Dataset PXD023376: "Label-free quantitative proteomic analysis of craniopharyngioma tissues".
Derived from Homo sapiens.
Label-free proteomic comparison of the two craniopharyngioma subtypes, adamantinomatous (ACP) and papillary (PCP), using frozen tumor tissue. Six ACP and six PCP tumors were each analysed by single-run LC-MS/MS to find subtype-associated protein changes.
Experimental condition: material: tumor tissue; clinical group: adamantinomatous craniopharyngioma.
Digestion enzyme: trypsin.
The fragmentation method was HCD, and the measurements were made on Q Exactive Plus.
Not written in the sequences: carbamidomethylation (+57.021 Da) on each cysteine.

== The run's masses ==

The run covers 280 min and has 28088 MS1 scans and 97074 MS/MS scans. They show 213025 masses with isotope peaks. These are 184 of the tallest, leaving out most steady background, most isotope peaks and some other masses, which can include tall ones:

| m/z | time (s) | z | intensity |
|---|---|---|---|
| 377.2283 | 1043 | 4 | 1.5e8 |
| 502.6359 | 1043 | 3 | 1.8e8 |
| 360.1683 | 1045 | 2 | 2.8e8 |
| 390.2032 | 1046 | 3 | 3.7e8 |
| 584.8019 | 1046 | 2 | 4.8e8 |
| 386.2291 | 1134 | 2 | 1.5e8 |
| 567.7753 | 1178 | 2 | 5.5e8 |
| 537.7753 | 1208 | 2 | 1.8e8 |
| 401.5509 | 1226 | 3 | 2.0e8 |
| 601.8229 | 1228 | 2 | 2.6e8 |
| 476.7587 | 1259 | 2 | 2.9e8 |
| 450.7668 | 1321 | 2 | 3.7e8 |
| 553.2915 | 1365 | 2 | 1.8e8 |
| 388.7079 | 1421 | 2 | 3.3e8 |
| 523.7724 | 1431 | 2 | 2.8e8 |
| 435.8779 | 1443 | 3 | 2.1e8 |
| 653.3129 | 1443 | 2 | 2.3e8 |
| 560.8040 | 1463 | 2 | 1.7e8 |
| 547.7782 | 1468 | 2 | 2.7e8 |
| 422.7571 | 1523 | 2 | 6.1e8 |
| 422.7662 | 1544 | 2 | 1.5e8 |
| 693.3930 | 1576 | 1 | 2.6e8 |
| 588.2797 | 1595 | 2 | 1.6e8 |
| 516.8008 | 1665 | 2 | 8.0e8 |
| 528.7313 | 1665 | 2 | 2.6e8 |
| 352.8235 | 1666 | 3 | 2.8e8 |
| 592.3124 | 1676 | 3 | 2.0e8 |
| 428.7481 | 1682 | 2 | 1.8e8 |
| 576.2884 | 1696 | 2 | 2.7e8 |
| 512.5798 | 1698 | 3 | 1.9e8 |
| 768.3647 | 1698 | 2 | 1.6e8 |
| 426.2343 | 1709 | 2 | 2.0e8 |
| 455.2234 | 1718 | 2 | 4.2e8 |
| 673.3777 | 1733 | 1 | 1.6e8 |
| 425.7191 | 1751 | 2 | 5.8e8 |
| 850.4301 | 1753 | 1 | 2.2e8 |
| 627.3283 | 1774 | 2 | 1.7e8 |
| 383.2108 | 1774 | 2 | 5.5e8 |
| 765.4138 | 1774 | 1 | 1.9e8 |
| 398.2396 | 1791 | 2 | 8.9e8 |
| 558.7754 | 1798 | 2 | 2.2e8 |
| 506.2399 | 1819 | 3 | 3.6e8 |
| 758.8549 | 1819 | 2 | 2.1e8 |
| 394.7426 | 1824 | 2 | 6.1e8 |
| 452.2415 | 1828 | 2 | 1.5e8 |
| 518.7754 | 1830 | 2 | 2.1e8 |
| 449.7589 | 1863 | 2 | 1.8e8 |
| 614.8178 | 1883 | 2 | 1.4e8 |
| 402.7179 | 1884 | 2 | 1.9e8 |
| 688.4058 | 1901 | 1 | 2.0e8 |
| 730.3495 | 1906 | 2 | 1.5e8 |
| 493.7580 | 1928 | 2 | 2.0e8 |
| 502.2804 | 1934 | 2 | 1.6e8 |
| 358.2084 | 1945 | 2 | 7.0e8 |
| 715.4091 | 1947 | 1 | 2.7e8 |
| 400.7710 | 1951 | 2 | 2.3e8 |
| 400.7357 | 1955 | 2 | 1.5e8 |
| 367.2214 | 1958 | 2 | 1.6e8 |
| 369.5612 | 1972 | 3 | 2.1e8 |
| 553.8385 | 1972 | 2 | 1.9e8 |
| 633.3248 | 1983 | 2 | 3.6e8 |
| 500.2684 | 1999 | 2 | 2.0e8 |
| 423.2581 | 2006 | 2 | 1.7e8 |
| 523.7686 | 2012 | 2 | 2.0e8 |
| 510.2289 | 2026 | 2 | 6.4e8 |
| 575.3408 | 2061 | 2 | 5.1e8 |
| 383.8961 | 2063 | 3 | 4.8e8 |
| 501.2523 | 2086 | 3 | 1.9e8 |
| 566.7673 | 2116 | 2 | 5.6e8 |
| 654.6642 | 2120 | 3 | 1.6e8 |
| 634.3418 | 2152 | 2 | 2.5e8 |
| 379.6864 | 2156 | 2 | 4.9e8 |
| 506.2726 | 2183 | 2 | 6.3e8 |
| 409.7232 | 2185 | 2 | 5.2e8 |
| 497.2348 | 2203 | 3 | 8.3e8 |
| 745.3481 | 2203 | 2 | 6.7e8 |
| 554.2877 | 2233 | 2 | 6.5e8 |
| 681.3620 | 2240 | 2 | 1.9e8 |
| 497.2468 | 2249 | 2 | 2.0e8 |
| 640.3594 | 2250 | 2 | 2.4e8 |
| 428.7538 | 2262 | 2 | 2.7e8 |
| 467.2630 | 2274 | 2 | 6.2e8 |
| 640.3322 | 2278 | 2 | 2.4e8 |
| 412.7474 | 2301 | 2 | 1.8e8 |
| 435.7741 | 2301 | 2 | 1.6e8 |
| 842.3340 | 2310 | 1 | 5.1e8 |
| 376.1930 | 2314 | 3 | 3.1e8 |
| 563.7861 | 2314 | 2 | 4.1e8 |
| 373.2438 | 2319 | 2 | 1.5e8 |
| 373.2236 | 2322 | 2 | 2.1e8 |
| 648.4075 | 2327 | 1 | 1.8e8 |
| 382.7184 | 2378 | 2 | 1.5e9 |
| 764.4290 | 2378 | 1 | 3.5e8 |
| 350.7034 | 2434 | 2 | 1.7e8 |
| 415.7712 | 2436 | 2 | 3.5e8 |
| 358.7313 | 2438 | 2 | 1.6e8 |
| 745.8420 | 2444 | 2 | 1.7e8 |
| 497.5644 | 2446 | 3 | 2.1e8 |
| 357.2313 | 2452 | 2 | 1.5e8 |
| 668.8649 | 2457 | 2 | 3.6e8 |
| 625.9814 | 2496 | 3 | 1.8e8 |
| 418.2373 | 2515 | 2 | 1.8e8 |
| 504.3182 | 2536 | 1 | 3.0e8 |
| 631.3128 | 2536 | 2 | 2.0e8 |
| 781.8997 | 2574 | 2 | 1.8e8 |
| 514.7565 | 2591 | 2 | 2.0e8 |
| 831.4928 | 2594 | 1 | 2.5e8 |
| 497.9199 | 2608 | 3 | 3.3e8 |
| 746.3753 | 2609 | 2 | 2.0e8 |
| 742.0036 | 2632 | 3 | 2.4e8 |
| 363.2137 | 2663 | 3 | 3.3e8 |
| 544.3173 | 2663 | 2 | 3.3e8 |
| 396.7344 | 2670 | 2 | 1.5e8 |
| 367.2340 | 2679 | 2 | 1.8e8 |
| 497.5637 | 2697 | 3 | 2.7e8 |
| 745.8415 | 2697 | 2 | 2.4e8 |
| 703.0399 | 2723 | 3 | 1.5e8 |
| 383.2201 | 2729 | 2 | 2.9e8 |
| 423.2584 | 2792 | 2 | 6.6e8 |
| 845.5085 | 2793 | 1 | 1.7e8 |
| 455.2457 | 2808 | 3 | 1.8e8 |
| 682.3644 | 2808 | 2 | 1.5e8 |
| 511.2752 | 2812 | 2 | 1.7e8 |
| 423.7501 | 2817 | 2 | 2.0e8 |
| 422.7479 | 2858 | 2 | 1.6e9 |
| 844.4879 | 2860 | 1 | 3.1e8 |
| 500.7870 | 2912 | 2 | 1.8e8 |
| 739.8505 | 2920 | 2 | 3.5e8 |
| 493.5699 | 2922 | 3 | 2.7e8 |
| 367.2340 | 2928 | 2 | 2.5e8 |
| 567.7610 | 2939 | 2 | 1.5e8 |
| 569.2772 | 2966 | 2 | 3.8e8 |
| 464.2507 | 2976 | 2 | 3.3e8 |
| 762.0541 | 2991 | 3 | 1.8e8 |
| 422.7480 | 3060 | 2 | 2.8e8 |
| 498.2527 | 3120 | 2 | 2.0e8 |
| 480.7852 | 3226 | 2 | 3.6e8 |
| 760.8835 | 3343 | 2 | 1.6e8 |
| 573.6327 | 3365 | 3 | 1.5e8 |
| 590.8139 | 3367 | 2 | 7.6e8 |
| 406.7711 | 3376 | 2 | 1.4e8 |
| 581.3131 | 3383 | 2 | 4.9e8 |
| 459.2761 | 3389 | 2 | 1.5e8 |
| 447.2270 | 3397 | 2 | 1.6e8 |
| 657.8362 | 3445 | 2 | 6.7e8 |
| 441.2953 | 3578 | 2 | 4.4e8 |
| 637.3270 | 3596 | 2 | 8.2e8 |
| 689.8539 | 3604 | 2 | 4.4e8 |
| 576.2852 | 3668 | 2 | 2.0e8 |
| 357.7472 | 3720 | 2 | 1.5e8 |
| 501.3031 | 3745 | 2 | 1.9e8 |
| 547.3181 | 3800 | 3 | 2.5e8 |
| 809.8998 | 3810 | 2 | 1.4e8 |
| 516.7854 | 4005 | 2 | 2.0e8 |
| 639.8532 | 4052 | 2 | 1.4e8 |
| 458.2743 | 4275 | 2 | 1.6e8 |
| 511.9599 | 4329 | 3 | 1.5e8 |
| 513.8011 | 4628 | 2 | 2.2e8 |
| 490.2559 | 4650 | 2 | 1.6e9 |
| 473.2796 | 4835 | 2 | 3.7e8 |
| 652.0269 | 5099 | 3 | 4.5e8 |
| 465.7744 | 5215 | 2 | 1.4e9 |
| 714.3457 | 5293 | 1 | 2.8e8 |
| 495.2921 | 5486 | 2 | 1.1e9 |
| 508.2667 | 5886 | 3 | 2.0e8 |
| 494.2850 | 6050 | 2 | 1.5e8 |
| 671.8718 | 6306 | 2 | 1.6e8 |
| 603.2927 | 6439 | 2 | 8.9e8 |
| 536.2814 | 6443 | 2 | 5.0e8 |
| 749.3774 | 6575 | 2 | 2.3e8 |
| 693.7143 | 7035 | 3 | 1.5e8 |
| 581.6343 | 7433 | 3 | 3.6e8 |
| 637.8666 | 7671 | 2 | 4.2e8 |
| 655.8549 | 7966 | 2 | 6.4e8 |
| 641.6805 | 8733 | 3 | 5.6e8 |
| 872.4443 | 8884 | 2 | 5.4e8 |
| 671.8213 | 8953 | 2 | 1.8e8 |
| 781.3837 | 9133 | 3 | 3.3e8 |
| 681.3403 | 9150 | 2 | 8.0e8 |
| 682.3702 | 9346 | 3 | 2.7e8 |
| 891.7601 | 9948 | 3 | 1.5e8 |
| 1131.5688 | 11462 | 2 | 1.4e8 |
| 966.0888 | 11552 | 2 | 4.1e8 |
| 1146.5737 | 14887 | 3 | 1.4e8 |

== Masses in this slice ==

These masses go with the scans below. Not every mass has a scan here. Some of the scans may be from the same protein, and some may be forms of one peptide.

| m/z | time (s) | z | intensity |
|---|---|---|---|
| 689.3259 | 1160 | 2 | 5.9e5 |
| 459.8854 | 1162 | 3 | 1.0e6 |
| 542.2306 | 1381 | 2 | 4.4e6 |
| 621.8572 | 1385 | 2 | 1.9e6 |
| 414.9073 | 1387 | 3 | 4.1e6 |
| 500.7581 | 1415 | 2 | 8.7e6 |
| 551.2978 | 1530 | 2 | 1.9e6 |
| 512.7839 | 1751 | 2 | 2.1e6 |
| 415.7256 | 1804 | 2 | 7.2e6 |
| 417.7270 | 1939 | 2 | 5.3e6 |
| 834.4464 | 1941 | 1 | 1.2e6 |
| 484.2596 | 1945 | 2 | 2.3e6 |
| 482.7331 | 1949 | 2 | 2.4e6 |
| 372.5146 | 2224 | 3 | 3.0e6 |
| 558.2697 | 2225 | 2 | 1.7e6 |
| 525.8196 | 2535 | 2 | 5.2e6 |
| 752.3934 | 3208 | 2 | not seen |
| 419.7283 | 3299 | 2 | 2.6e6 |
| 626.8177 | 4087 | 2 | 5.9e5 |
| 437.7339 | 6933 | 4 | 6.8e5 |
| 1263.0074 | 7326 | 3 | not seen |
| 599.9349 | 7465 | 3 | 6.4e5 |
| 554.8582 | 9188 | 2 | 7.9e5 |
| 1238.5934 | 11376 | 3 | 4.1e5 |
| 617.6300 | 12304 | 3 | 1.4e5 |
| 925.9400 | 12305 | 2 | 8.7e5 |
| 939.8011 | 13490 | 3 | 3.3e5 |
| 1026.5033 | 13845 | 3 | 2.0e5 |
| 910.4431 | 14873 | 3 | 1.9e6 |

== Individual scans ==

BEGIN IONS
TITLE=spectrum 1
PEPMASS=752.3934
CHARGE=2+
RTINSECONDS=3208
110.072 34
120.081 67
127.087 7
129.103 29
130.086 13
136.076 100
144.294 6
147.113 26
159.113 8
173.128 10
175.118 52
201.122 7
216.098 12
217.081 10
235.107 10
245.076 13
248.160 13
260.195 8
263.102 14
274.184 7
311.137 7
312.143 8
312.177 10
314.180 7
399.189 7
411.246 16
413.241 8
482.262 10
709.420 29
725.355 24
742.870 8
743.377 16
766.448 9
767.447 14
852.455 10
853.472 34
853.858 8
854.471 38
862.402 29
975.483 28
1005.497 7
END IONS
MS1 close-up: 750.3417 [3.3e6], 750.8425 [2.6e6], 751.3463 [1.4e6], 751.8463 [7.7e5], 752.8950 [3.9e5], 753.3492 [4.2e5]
Explained peaks: 147.113 y1 +K, 248.160 y2 +T, 482.262 y4 +FS, 725.355 y7 +GAD, 862.402 y8 +H, 975.483 y9 +L, 216.098 b2 +QS, 129.103 y1-H2O, 130.086 y1-NH3, 399.189 b4-NH3, 1005.497 b10-NH3, 743.377 p-H2O²⁺, 110.072 imm. H, 120.081 imm. F
Candidates:
1. QSSLILHGADFSTK 0.99
From: Angiopoietin-1 (ANGPT1, Q15389)

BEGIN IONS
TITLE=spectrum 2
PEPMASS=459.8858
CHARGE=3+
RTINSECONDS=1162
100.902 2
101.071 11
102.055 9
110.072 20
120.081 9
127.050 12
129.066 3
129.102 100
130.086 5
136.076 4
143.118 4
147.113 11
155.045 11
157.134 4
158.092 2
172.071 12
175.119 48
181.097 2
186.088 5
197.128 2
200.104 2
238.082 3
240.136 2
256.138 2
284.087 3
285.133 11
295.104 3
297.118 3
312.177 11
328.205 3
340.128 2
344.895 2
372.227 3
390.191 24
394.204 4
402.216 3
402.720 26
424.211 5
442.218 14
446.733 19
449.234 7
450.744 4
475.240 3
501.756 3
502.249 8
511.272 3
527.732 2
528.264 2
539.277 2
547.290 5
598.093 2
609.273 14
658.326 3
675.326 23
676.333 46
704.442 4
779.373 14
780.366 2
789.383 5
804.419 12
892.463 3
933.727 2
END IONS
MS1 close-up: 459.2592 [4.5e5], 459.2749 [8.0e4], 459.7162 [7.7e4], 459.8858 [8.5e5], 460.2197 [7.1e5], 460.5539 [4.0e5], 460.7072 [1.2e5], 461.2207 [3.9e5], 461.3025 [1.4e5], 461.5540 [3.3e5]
Explained peaks: 175.119 y1 +R, 312.177 y2 +H, 449.234 y3 +H, 609.273 y4 +C, 779.373 y6 +GL, 390.191 y6²⁺, 892.463 y7 +L, 446.733 y7²⁺, 539.277 y9²⁺ +GQ, 172.071 b2 +GN, 158.092 y1-NH3, 502.249 y8-NH3²⁺, 155.045 b2-NH3, 284.087 b3-NH3, 340.128 b4-H2O, 101.071 imm. Q, 102.055 imm. E, 110.072 imm. H
Candidates:
1. GNEGQLGLCHHR 0.99
From: Soluble scavenger receptor cysteine-rich domain-containing protein SSC5D (SSC5D, A1L4H1)

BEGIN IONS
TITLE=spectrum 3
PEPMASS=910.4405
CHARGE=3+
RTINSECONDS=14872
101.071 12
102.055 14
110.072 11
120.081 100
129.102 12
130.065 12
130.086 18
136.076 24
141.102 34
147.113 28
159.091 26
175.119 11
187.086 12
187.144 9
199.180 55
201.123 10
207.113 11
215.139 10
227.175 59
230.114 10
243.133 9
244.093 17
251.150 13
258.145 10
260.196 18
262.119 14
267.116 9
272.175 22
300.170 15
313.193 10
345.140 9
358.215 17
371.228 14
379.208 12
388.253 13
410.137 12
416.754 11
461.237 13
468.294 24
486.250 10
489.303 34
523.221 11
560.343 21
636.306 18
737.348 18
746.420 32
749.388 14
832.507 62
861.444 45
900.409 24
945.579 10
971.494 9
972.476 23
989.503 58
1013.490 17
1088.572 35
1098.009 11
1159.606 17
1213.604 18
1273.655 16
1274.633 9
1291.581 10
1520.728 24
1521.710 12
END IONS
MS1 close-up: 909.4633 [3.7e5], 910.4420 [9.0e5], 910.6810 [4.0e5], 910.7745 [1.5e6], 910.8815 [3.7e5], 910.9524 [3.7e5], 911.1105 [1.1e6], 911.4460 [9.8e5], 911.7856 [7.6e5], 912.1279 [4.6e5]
Explained peaks: 147.113 y1 +K, 260.196 y2 +I, 388.253 y3 +Q, 489.303 y4 +T, 560.343 y5 +A, 746.420 y6 +W, 861.444 y7 +D, 989.503 y8 +Q, 1088.572 y9 +V, 1159.606 y10 +A, 1273.655 y11 +N, 227.175 b2 +IL, 358.215 b3 +M, 636.306 b5 +YD, 749.388 b6 +I, 129.102 y1-H2O, 130.086 y1-NH3, 371.228 y3-NH3, 971.494 y8-H2O, 972.476 y8-NH3, 486.250 y8-H2O²⁺, 1291.581 b11-H2O, 199.180 a2, 187.144 int(IT-CO), 215.139 int(IT), 230.114 int(TQ), 244.093 int(NE), 262.119 int(FN), 345.140 int(TNE), 410.137 int(MYD), 523.221 int(LMYD), 101.071 imm. Q, 102.055 imm. E, 120.081 imm. F, 136.076 imm. Y, 159.091 imm. W
Candidates:
1. ILMYDITNEESFNAVQDWATQIK 0.99
From: Ras-related protein Rab-3B (RAB3B, P20337)

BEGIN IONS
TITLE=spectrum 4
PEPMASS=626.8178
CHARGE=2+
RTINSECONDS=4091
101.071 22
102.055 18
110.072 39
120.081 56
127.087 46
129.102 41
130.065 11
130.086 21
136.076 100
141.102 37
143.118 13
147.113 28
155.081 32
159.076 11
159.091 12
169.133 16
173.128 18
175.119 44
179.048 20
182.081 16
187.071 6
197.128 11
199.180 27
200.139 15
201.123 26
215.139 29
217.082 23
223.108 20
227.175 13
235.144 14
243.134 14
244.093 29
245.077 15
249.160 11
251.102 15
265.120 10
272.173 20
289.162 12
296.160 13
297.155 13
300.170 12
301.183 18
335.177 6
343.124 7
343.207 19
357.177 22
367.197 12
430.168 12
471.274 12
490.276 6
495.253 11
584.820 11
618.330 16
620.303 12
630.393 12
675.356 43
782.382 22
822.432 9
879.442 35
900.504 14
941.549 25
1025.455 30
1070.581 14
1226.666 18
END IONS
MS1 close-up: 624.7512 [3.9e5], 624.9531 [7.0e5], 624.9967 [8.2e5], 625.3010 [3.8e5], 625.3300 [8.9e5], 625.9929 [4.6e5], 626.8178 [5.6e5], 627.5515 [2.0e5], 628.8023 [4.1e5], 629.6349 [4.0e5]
Explained peaks: 147.113 y1 +K, 620.303 y5, 367.197 y6²⁺ +I, 243.134 b2 +LE, 357.177 b3 +N, 129.102 y1-H2O, 130.086 y1-NH3, 879.442 y7-NH3, 215.139 a2, 102.055 imm. E, 136.076 imm. Y
Candidates:
1. LENYIVENMK 0.99
From: Angiopoietin-1 (ANGPT1, Q15389)

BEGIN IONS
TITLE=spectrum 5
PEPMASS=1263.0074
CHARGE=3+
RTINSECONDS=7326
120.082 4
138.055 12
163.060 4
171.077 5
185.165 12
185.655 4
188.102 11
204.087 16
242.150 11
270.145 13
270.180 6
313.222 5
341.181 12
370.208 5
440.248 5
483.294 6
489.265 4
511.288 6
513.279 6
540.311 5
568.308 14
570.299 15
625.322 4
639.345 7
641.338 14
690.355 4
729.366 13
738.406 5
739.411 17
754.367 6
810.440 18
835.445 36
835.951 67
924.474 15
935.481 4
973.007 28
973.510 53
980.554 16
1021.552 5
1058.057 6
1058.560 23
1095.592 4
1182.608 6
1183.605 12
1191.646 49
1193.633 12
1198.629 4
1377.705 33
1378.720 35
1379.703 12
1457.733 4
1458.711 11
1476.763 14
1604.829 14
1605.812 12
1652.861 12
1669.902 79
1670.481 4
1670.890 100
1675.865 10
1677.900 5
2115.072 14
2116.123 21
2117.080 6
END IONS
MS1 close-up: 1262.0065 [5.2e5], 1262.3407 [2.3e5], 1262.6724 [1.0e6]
Explained peaks: nothing assigned
Candidates: unidentified

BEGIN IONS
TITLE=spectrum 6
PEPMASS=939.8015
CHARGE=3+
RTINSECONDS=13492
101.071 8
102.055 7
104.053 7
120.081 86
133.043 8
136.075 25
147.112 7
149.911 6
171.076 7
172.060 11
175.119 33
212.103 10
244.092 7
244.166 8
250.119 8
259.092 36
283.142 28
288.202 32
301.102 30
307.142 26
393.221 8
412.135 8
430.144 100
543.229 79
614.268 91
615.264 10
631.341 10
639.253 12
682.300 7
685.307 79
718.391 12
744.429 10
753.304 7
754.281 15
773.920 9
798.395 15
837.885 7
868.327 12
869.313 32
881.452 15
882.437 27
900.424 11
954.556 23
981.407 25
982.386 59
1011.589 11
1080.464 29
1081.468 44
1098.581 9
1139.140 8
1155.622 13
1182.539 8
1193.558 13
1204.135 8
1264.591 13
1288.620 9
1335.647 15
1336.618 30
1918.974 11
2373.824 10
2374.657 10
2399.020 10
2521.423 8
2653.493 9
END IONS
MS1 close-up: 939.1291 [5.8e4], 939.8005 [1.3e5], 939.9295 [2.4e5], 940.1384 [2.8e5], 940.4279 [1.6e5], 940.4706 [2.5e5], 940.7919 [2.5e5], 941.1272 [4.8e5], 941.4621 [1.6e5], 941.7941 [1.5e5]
Explained peaks: 175.119 y1 +R, 288.202 y2 +L, 631.341 y5 +LDD, 744.429 y6 +I, 954.556 y8 +PI, 1011.589 y9 +G, 1155.622 y11 +GS, 882.437 y17²⁺, 900.424 b10, 1182.539 b14, 1335.647 y28-H2O²⁺, 102.055 a1, 212.103 int(PGG), 244.092 int(GEG), 283.142 int(APGG), 120.081 imm. F, 133.043 imm. C(cam)
Candidates:
1. ELGCGGALAAPGGAFFGEGSGPIILDDLR 0.90
From: Soluble scavenger receptor cysteine-rich domain-containing protein SSC5D (SSC5D, A1L4H1)

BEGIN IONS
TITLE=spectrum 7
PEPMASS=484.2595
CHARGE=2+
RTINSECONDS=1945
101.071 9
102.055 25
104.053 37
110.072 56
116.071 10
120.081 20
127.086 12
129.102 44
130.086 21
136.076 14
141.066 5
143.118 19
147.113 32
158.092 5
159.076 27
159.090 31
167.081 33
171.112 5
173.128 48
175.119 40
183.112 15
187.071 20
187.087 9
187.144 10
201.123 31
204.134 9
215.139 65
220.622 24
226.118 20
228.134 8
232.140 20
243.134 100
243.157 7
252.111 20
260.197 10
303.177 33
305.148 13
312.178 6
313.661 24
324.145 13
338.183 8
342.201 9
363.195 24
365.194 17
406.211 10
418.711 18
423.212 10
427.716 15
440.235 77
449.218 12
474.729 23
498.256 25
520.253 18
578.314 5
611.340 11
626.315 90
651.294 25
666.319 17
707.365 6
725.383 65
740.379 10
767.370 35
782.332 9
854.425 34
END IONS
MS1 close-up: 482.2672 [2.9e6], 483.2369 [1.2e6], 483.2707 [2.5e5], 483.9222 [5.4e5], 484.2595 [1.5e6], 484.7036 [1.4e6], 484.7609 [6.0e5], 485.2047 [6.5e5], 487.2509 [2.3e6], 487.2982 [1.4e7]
Explained peaks: 175.119 y1 +R, 232.140 y2 +G, 303.177 y3 +A, 440.235 y4 +H, 220.622 y4²⁺, 626.315 y5 +W, 313.661 y5²⁺, 725.383 y6 +V, 363.195 y6²⁺, 854.425 y7 +E, 427.716 y7²⁺, 243.134 b2 +LE, 342.201 b3 +V, 158.092 y1-NH3, 423.212 y4-NH3, 305.148 y5-NH3²⁺, 418.711 y7-H2O²⁺, 215.139 a2, 324.145 int(WH), 102.055 imm. E, 110.072 imm. H, 159.090 imm. W
Candidates:
1. LEVWHAGR 0.99
From: Soluble scavenger receptor cysteine-rich domain-containing protein SSC5D (SSC5D, A1L4H1)
Probable second peptide in the scan: DAMMAMNGK, charge 2, m/z 484.70; its peaks: 147.113 y1, 187.071 b2, 204.134 y2, 449.218 y4, 520.253 y5, 651.294 y6, 782.332 y7

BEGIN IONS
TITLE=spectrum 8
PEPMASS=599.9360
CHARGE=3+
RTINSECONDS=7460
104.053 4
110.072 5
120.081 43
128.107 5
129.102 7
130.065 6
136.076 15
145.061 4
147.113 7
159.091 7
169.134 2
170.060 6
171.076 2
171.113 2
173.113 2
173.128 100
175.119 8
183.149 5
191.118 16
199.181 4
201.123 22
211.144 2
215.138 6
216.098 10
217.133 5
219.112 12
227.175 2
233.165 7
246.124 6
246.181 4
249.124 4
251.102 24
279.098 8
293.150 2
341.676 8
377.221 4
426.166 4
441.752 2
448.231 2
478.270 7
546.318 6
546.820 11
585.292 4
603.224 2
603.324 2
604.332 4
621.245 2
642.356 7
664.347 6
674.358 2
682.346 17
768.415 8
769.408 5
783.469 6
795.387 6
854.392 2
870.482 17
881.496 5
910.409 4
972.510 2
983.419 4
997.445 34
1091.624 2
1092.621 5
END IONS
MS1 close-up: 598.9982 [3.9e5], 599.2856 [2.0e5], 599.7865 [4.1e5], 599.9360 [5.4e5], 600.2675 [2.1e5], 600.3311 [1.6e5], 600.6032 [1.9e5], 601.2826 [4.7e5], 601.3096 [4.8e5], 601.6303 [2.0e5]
Explained peaks: 175.119 y1 +R, 448.231 y3 +CL, 585.292 y4 +H, 293.150 y4²⁺, 682.346 y5 +P, 341.676 y5²⁺, 854.392 y7 +GD, 279.098 b2 +DY, 426.166 b3 +F, 251.102 a2, 110.072 imm. H, 120.081 imm. F, 136.076 imm. Y
Candidates:
1. DYFLEFEGDPHCLR 0.99
From: Guanine nucleotide-binding protein subunit alpha-13 (GNA13, Q14344)

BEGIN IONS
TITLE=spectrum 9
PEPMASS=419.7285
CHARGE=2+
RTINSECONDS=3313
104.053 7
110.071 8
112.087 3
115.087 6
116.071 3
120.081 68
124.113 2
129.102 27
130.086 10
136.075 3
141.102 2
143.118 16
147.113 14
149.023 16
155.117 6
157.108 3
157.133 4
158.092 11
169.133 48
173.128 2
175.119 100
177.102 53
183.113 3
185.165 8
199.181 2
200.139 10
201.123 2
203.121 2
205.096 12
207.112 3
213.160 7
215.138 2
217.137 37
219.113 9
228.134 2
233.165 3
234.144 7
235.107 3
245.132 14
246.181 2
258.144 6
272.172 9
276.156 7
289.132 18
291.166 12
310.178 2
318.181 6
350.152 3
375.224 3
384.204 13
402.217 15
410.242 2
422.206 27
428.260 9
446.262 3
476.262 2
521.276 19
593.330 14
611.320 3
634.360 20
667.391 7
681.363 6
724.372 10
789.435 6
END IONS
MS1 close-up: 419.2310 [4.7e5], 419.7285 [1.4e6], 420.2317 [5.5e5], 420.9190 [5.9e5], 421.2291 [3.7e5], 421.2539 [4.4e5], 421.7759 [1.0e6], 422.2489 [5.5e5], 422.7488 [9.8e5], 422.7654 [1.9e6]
Explained peaks: 147.113 y1 +K, 234.144 y2 +S, 291.166 y3 +G, 422.206 y4 +M, 521.276 y5 +V, 634.360 y6 +L, 205.096 b2 +GF, 318.181 b3 +L, 129.102 y1-H2O, 130.086 y1-NH3, 177.102 a2, 104.053 imm. M, 120.081 imm. F
Candidates:
1. GFLVMGSK 0.99
From: Band 4.1-like protein 1 (EPB41L1, Q9H4G0)

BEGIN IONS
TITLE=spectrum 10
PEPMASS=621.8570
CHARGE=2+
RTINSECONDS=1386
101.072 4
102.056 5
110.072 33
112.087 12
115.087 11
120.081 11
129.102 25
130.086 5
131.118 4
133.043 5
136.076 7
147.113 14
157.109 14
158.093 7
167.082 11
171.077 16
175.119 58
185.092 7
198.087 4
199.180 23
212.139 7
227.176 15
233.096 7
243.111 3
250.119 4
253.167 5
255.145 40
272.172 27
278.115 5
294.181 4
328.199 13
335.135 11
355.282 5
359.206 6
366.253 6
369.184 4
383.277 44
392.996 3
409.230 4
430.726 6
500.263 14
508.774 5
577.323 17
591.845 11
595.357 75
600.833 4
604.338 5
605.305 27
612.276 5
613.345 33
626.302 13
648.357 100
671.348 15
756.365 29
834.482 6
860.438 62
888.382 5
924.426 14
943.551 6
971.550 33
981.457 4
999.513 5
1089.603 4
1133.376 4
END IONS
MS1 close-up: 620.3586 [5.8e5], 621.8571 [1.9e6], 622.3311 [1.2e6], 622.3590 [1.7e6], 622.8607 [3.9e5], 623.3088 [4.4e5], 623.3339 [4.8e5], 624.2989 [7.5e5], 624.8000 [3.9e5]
Explained peaks: 175.119 y1 +R, 272.172 y2 +P, 409.230 y3 +H, 577.323 y5 +PA, 648.357 y6 +A, 860.438 y8 +PD, 430.726 y8²⁺, 508.774 y9²⁺ +R, 227.176 b2 +LL, 383.277 b3 +R, 595.357 b5 +PD, 834.482 b8 +APA, 971.550 b9 +H, 157.109 y1-H2O, 158.093 y1-NH3, 255.145 y2-NH3, 999.513 y9-NH3, 500.263 y9-NH3²⁺, 366.253 b3-NH3, 199.180 a2, 355.282 a3, 943.551 a9, 613.345 p-NH3²⁺, 110.072 imm. H, 112.087 imm. R-NH3
Candidates:
1. LLRPDAPAHPR 0.99
From: Cryptic family protein 1B (CFC1B, P0CG36) (or a close relative)

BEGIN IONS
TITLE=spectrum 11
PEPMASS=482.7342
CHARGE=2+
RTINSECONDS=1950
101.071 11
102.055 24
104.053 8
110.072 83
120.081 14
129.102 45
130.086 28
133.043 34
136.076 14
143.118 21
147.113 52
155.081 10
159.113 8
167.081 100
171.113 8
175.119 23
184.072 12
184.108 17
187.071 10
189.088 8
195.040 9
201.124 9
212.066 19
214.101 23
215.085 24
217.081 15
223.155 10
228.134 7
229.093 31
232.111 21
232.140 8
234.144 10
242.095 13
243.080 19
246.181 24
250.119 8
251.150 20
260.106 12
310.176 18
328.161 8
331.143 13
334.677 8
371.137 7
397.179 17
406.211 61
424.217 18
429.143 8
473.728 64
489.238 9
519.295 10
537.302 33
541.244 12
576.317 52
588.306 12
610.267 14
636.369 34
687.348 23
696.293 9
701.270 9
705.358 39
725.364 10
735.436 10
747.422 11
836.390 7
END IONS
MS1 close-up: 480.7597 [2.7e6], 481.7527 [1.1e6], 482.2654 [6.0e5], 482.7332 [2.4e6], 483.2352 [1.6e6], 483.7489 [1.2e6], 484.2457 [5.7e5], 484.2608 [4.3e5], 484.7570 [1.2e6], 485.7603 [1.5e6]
Explained peaks: 147.113 y1 +K, 246.181 y2 +V, 406.211 y3 +C, 519.295 y4 +I, 576.317 y5 +G, 705.358 y6 +E, 260.106 b2 +QM, 129.102 y1-H2O, 130.086 y1-NH3, 687.348 y6-H2O, 242.095 b2-H2O, 243.080 b2-NH3, 371.137 b3-H2O, 429.143 b4-NH3, 541.244 b5-H2O, 701.270 b6-H2O, 101.071 a1, 232.111 a2, 473.728 p-H2O²⁺, 331.143 int(GIC), 102.055 imm. E, 104.053 imm. M, 133.043 imm. C(cam)
Candidates:
1. QMEGICVK 0.99
From: Protein disulfide isomerase CRELD1 (CRELD1, Q96HD1)
Probable second peptide in the scan: NNVVINYK, charge 2, m/z 482.27; its peaks: 229.093 b2, 310.176 y2, 328.161 b3, 424.217 y3, 537.302 y4, 636.369 y5, 735.436 y6

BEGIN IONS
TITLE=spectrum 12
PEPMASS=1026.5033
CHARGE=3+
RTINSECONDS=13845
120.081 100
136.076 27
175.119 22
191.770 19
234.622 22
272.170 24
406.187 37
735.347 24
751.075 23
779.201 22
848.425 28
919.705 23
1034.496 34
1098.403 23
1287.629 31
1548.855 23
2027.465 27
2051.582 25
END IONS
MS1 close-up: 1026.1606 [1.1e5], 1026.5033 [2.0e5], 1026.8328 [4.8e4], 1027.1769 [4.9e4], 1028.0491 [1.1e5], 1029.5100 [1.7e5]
Explained peaks: 175.119 y1 +R, 406.187 y3 +AC, 735.347 y6 +SEL, 848.425 y7 +L, 1034.496 y8 +W, 1287.629 y11 +GPV, 120.081 imm. F
Candidates:
1. QLGCGGALAAPGGAFFGEGAGPVWLSELACR selected as M+1 0.60
From: Soluble scavenger receptor cysteine-rich domain-containing protein SSC5D (SSC5D, A1L4H1), if the peptide is right

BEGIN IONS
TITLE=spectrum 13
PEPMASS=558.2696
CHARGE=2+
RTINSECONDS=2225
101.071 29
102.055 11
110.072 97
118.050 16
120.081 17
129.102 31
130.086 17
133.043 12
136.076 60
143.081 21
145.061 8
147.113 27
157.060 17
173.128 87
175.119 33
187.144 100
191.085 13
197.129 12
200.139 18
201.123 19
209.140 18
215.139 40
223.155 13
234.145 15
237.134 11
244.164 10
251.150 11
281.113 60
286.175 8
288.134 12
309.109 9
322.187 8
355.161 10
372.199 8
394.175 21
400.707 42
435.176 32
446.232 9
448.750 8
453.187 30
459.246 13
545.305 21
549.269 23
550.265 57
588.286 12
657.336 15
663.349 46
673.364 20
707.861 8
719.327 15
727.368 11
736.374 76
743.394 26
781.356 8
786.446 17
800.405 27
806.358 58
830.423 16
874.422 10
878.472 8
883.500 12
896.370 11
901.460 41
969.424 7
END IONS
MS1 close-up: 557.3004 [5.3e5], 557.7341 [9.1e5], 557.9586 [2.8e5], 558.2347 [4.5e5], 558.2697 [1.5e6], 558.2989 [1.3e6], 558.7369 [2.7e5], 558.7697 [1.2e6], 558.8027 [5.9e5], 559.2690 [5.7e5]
Explained peaks: 147.113 y1 +K, 234.145 y2 +S, 394.175 y3 +C, 550.265 y5 +GV, 663.349 y6 +I, 800.405 y7 +H, 400.707 y7²⁺, 453.187 b3 +EWH, 969.424 b8, 129.102 y1-H2O, 130.086 y1-NH3, 435.176 b3-H2O, 102.055 a1, 288.134 a2, 110.072 imm. H, 133.043 imm. C(cam)
Candidates:
1. EWHIGVCSK 0.99
From: Butyrophilin subfamily 3 member A3 (BTN3A3, O00478) (or a close relative)

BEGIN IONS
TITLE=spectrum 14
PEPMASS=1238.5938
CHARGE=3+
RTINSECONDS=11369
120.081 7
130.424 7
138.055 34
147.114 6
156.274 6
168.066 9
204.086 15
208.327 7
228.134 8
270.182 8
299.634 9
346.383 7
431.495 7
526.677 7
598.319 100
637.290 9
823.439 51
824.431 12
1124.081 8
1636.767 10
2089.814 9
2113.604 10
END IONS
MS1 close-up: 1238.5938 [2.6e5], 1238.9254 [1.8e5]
Explained peaks: nothing assigned
Candidates: unknown

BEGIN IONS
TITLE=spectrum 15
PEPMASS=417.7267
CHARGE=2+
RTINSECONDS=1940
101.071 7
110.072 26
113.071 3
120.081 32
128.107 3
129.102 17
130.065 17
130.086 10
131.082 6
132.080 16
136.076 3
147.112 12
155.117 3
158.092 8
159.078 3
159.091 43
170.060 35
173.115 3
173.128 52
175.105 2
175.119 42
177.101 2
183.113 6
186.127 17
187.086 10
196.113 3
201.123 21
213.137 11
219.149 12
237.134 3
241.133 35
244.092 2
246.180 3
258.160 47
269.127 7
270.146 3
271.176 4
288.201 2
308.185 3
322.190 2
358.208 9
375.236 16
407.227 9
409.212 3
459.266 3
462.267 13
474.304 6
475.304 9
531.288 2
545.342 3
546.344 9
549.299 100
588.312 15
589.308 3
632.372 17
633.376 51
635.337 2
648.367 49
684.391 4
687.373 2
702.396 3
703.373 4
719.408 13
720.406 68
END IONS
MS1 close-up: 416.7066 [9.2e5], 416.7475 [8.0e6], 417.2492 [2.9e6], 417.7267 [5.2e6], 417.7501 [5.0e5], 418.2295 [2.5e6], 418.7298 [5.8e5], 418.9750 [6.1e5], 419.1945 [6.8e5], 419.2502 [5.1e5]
Explained peaks: 175.119 y1 +R, 288.201 y2 +L, 375.236 y3 +S, 462.267 y4 +S, 549.299 y5 +S, 648.367 y6 +V, 158.092 y1-NH3, 271.176 y2-NH3, 358.208 y3-NH3, 531.288 y5-H2O, 258.160 a2, 409.212 p-NH3²⁺, 159.091 imm. W
Candidates:
1. WVSSSLR 0.99
From: Butyrophilin subfamily 3 member A3 (BTN3A3, O00478) (or a close relative)

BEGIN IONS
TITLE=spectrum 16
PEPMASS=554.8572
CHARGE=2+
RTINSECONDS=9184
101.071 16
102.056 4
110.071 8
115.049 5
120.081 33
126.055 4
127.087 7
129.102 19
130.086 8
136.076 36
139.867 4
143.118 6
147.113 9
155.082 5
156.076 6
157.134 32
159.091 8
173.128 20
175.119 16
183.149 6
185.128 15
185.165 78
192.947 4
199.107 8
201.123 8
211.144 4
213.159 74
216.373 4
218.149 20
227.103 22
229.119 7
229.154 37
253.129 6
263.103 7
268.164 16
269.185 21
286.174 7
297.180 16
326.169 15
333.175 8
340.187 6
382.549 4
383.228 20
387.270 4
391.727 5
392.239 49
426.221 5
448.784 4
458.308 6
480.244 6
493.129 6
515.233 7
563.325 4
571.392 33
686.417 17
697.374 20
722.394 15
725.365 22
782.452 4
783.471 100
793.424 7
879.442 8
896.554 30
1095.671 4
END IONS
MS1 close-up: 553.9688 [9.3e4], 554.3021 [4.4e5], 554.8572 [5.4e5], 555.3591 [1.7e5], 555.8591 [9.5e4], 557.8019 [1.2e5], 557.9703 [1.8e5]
Explained peaks: 175.119 y1 +R, 387.270 y3 +VL, 458.308 y4 +A, 571.392 y5 +L, 686.417 y6 +D, 783.471 y7 +P, 392.239 y7²⁺, 896.554 y8 +L, 448.784 y8²⁺, 213.159 b2 +VI, 185.165 a2, 157.134 int(LA-CO), 183.149 int(LP-CO), 185.128 int(LA), 201.123 int(DL-CO), 211.144 int(LP), 229.119 int(DL), 326.169 int(LPD)
Candidates:
1. VILPDLAVLR 0.99
From: 1-phosphatidylinositol 4,5-bisphosphate phosphodiesterase beta-4 (PLCB4, Q15147)

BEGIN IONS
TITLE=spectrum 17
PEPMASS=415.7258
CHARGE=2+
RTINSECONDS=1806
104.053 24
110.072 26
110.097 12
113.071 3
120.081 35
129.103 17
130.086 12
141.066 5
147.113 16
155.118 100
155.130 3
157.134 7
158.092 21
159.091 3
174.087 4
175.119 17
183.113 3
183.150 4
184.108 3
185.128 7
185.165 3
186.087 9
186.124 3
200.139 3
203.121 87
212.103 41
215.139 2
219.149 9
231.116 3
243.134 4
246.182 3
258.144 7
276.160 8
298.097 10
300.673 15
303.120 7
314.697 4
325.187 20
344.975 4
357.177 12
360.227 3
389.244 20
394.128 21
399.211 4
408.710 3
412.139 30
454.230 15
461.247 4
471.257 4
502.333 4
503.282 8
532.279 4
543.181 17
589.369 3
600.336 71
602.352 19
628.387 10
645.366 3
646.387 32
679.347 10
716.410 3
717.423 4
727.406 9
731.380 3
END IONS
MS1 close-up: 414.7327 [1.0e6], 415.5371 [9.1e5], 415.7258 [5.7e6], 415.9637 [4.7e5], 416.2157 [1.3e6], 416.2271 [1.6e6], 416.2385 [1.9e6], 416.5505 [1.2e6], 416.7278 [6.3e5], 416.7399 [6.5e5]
Explained peaks: 147.113 y1 +K, 276.160 y2 +E, 389.244 y3 +I, 503.282 y4 +N, 600.336 y5 +P, 300.673 y5²⁺, 731.380 y6 +M, 231.116 b2 +VM, 129.103 y1-H2O, 130.086 y1-NH3, 258.144 y2-H2O, 203.121 a2, 325.187 int(PNI), 357.177 int(NIE), 454.230 int(PNIE), 104.053 imm. M
Candidates:
1. VMPNIEK 0.99
From: Autotaxin (ENPP2, Q13822)

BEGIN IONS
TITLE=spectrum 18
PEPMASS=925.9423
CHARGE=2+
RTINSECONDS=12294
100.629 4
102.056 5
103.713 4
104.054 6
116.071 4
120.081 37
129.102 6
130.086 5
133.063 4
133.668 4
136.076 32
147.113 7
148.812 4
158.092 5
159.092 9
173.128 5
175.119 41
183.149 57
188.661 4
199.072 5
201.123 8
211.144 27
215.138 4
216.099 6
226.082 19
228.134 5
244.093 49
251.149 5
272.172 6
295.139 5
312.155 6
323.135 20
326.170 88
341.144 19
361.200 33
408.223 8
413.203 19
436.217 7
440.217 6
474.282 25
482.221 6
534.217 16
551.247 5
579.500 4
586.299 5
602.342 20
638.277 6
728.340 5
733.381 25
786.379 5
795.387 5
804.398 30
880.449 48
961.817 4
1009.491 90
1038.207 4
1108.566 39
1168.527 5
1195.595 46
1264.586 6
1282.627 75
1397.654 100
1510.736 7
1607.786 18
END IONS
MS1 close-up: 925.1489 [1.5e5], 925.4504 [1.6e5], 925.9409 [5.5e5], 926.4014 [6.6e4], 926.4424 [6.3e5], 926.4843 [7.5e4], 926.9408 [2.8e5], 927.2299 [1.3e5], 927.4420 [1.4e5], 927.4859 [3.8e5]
Explained peaks: 175.119 y1 +R, 361.200 y2 +W, 474.282 y3 +I, 602.342 y4 +Q, 733.381 y5 +M, 880.449 y6 +F, 1009.491 y7 +E, 1108.566 y8 +V, 1195.595 y9 +S, 1282.627 y10 +S, 1397.654 y11 +D, 1510.736 y12 +L, 1607.786 y13 +P, 804.398 y13²⁺, 244.093 b2 +EN, 341.144 b3 +P, 158.092 y1-NH3, 795.387 y13-H2O²⁺, 226.082 b2-H2O, 323.135 b3-H2O, 436.217 b4-H2O, 551.247 b5-H2O, 638.277 b6-H2O, 102.056 a1, 216.099 a2, 183.149 int(PL-CO), 211.144 int(PL), 326.170 int(PLD), 413.203 int(PLDS), 440.217 int(NPLD), 104.054 imm. M, 120.081 imm. F, 159.092 imm. W
Candidates:
1. ENPLDSSVEFMQIWR 0.99
From: Secretagogin (SCGN, O76038)

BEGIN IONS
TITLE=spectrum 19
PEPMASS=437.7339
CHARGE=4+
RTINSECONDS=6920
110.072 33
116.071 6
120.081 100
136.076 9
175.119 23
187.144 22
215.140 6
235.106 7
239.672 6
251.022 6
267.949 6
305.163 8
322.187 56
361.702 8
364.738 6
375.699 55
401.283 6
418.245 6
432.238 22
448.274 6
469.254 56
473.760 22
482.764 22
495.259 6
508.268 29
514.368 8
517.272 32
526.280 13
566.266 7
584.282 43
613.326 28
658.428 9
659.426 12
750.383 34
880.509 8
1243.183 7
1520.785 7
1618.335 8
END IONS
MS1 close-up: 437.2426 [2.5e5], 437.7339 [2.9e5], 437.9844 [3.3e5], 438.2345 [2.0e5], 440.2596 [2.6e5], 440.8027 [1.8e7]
Explained peaks: 175.119 y1 +R, 322.187 y2 +F, 469.254 y3 +F, 584.282 y4 +D, 613.326 b5, 750.383 b6 +H, 375.699 b6²⁺, 432.238 b7²⁺ +L, 482.764 b8²⁺ +T, 526.280 b9²⁺ +S, 305.163 y2-NH3, 566.266 y4-H2O, 120.081 b2-NH3²⁺, 473.760 b8-H2O²⁺, 517.272 b9-H2O²⁺, 187.144 int(LT-CO), 215.140 int(LT), 110.072 imm. H
Candidates:
1. VRDIEHLTSLDFFR 0.99
From: Autotaxin (ENPP2, Q13822)

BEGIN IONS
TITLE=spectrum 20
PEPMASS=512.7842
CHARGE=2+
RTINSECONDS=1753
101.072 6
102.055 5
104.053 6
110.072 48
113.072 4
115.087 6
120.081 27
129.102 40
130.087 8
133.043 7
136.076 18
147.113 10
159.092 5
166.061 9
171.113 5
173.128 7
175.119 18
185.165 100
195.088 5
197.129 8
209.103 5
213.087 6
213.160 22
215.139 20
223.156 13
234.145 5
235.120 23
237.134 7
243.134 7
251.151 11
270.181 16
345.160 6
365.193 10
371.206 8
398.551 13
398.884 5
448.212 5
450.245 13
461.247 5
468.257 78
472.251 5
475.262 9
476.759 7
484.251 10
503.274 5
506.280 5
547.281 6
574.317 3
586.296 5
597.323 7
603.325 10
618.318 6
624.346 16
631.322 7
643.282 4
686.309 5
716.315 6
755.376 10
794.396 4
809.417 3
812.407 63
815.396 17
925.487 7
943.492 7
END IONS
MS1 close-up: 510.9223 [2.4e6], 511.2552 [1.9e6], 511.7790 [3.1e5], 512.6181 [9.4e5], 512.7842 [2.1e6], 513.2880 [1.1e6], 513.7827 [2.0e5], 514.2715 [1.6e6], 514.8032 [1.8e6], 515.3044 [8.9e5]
Explained peaks: 147.113 y1 +K, 234.145 y2 +S, 371.206 y3 +H, 468.257 y4 +P, 624.346 y6 +GV, 812.407 y8 +GM, 925.487 y9 +I, 213.160 b2 +VI, 270.181 b3 +G, 129.102 y1-H2O, 130.087 y1-NH3, 450.245 y4-H2O, 794.396 y8-H2O, 185.165 a2, 171.113 int(IG), 197.129 int(VP), 235.120 int(PH), 345.160 int(GMGV), 104.053 imm. M, 110.072 imm. H
Candidates:
1. VIGMGVPHSK 0.99
From: Mitochondrial outer membrane protein SLC25A46 (SLC25A46, Q96AG3)

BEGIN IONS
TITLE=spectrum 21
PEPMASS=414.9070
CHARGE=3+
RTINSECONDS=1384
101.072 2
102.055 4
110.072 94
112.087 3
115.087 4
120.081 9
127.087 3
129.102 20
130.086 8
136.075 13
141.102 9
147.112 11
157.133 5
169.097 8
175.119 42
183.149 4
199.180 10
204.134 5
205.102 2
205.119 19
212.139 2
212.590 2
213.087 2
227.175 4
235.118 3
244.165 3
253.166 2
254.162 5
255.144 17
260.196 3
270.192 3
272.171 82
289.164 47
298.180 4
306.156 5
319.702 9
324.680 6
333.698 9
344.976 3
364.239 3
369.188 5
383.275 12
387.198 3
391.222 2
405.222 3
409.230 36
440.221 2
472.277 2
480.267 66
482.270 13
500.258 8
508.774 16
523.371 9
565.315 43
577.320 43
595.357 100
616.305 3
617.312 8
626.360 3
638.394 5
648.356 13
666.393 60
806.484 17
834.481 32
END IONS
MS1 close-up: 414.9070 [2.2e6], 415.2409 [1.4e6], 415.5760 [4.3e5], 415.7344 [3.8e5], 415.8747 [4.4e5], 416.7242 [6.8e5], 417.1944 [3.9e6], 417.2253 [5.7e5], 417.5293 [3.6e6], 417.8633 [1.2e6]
Same neutral mass as scan 10, in a different charge state and at about the same time. Recurring here: scan 10's b5, b8, y1, y2, y3, y5, y6 and y9²⁺.
Explained peaks: 175.119 y1 +R, 272.171 y2 +P, 409.230 y3 +H, 205.119 y3²⁺, 480.267 y4 +A, 577.320 y5 +P, 289.164 y5²⁺, 648.356 y6 +A, 324.680 y6²⁺, 508.774 y9²⁺ +RPD, 565.315 y10²⁺ +L, 227.175 b2 +LL, 383.275 b3 +R, 595.357 b5 +PD, 298.180 b5²⁺, 666.393 b6 +A, 333.698 b6²⁺, 834.481 b8 +PA, 254.162 y2-H2O, 255.144 y2-NH3, 391.222 y3-H2O, 500.258 y9-NH3²⁺, 199.180 a2, 638.394 a6, 806.484 a8, 141.102 int(AP-CO), 169.097 int(AP), 213.087 int(PD), 235.118 int(HP), 270.192 int(LR), 306.156 int(PAH), 369.188 int(RPD), 482.270 int(LRPD), 110.072 imm. H, 112.087 imm. R-NH3
Candidates:
1. LLRPDAPAHPR 0.99
From: Cryptic family protein 1B (CFC1B, P0CG36) (or a close relative)

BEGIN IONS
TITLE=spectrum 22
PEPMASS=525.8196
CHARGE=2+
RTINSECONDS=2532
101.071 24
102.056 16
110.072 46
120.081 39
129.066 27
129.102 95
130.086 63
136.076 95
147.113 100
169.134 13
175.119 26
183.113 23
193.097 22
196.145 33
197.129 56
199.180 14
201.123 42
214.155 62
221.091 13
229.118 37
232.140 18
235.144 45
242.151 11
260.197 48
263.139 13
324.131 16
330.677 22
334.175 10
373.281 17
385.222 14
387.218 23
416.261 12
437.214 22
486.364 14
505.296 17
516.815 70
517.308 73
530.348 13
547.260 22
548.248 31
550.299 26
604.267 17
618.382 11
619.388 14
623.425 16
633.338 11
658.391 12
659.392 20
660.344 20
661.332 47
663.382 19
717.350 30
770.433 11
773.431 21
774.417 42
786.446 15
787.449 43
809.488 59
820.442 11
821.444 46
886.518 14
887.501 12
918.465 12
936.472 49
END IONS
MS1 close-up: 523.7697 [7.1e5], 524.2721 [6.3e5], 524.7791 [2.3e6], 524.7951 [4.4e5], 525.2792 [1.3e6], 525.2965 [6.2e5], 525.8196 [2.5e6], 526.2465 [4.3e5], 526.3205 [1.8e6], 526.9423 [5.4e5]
Explained peaks: 147.113 y1 +K, 260.197 y2 +L, 373.281 y3 +L, 486.364 y4 +L, 623.425 y5 +H, 809.488 y7 +GE, 242.151 b2 +QI, 129.102 y1-H2O, 130.086 y1-NH3, 547.260 b5-H2O, 548.248 b5-NH3, 660.344 b6-H2O, 661.332 b6-NH3, 330.677 b6-H2O²⁺, 773.431 b7-H2O, 774.417 b7-NH3, 387.218 b7-H2O²⁺, 886.518 b8-H2O, 887.501 b8-NH3, 101.071 a1, 214.155 a2, 516.815 p-H2O²⁺, 517.308 p-NH3²⁺, 324.131 int(GEH), 437.214 int(IGEH), 102.056 imm. E, 110.072 imm. H
Candidates:
1. QIGEHLLLK 0.99
From: Mitochondrial outer membrane protein SLC25A46 (SLC25A46, Q96AG3)

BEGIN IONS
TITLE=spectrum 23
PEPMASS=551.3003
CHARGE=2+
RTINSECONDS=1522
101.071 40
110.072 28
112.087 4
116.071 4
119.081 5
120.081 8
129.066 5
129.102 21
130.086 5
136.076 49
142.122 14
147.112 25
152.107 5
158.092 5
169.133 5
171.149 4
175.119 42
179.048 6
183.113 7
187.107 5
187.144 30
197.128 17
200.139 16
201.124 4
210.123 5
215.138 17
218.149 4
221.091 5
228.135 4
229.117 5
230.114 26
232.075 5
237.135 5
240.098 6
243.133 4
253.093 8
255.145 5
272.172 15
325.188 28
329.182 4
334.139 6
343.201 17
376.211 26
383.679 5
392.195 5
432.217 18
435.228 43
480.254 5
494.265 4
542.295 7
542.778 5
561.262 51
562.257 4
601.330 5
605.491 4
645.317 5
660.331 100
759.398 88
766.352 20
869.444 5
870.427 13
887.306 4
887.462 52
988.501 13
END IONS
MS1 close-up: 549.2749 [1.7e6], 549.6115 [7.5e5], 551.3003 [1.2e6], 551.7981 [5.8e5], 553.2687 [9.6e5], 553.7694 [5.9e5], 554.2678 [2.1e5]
Explained peaks: 175.119 y1 +R, 432.217 y3 +QE, 561.262 y4 +E, 660.331 y5 +V, 759.398 y6 +V, 887.462 y7 +Q, 988.501 y8 +T, 215.138 b2 +LT, 343.201 b3 +Q, 158.092 y1-NH3, 869.444 y7-H2O, 870.427 y7-NH3, 435.228 y7-H2O²⁺, 197.128 b2-H2O, 325.188 b3-H2O, 187.144 a2, 542.295 p-H2O²⁺, 542.778 p-NH3²⁺, 200.139 int(QV-CO), 201.124 int(VE-CO), 228.135 int(QV), 229.117 int(VE), 230.114 int(TQ), 329.182 int(TQV), 101.071 imm. Q, 112.087 imm. R-NH3
Candidates:
1. LTQVVEQER 0.99
From: Soluble scavenger receptor cysteine-rich domain-containing protein SSC5D (SSC5D, A1L4H1)

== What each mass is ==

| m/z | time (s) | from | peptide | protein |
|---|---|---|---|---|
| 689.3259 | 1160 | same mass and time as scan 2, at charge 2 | GNEGQLGLCHHR | SSC5D |
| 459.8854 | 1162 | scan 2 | GNEGQLGLCHHR | SSC5D |
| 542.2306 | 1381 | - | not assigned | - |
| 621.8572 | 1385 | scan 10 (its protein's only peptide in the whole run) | LLRPDAPAHPR | CFC1B (or a close relative) (rests on one peptide) |
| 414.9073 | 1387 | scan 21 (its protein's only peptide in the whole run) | LLRPDAPAHPR | CFC1B (or a close relative) (rests on one peptide) |
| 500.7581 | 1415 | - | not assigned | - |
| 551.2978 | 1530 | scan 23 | LTQVVEQER | SSC5D |
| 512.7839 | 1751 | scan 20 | VIGMGVPHSK | SLC25A46 |
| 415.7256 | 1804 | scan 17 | VMPNIEK | ENPP2 |
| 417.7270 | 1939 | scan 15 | WVSSSLR | BTN3A3 (or a close relative) |
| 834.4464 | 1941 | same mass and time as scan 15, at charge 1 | WVSSSLR | BTN3A3 (or a close relative) |
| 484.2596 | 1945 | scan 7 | LEVWHAGR | SSC5D |
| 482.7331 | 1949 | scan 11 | QMEGICVK | CRELD1 |
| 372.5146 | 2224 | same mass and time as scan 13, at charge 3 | EWHIGVCSK | BTN3A3 (or a close relative) |
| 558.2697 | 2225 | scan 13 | EWHIGVCSK | BTN3A3 (or a close relative) |
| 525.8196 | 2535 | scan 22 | QIGEHLLLK | SLC25A46 |
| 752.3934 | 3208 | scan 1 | QSSLILHGADFSTK | ANGPT1 |
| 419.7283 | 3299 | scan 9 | GFLVMGSK | EPB41L1 |
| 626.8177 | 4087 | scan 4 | LENYIVENMK | ANGPT1 |
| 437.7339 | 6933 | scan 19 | VRDIEHLTSLDFFR | ENPP2 |
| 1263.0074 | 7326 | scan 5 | not assigned | - |
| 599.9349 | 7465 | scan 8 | DYFLEFEGDPHCLR | GNA13 |
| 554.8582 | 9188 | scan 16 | VILPDLAVLR | PLCB4 |
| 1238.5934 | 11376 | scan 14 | not assigned | - |
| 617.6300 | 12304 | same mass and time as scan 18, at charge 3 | ENPLDSSVEFMQIWR | SCGN |
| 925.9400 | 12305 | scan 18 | ENPLDSSVEFMQIWR | SCGN |
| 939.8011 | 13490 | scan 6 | ELGCGGALAAPGGAFFGEGSGPIILDDLR | SSC5D |
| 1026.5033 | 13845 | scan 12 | QLGCGGALAAPGGAFFGEGAGPVWLSELACR selected as M+1 (uncertain) | SSC5D, if the peptide is right |
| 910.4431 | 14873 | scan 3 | ILMYDITNEESFNAVQDWATQIK | RAB3B |

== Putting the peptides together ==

- Scans 1 and 4: 2 peptides of Angiopoietin-1 (ANGPT1, Q15389). These scans cover residues 100-109 and 415-428 of its 498 residues.
- Scans 2, 6, 7 and 23: 4 peptides of Soluble scavenger receptor cysteine-rich domain-containing protein SSC5D (SSC5D, A1L4H1). These scans cover residues 91-102, 344-372, 785-792 and 1507-1515 of its 1573 residues. Scan 12 may belong here too.
- Scans 13 and 15: 2 peptides of Butyrophilin subfamily 3 member A3 (BTN3A3, O00478). These scans cover residues 67-73 and 406-414 of its 584 residues. Each could also come from a close relative.
- Scans 17 and 19: 2 peptides of Autotaxin (ENPP2, Q13822). These scans cover residues 185-191 and 827-840 of its 863 residues.
- Scans 20 and 22: 2 peptides of Mitochondrial outer membrane protein SLC25A46 (SLC25A46, Q96AG3). These scans cover residues 198-206 and 247-256 of its 418 residues.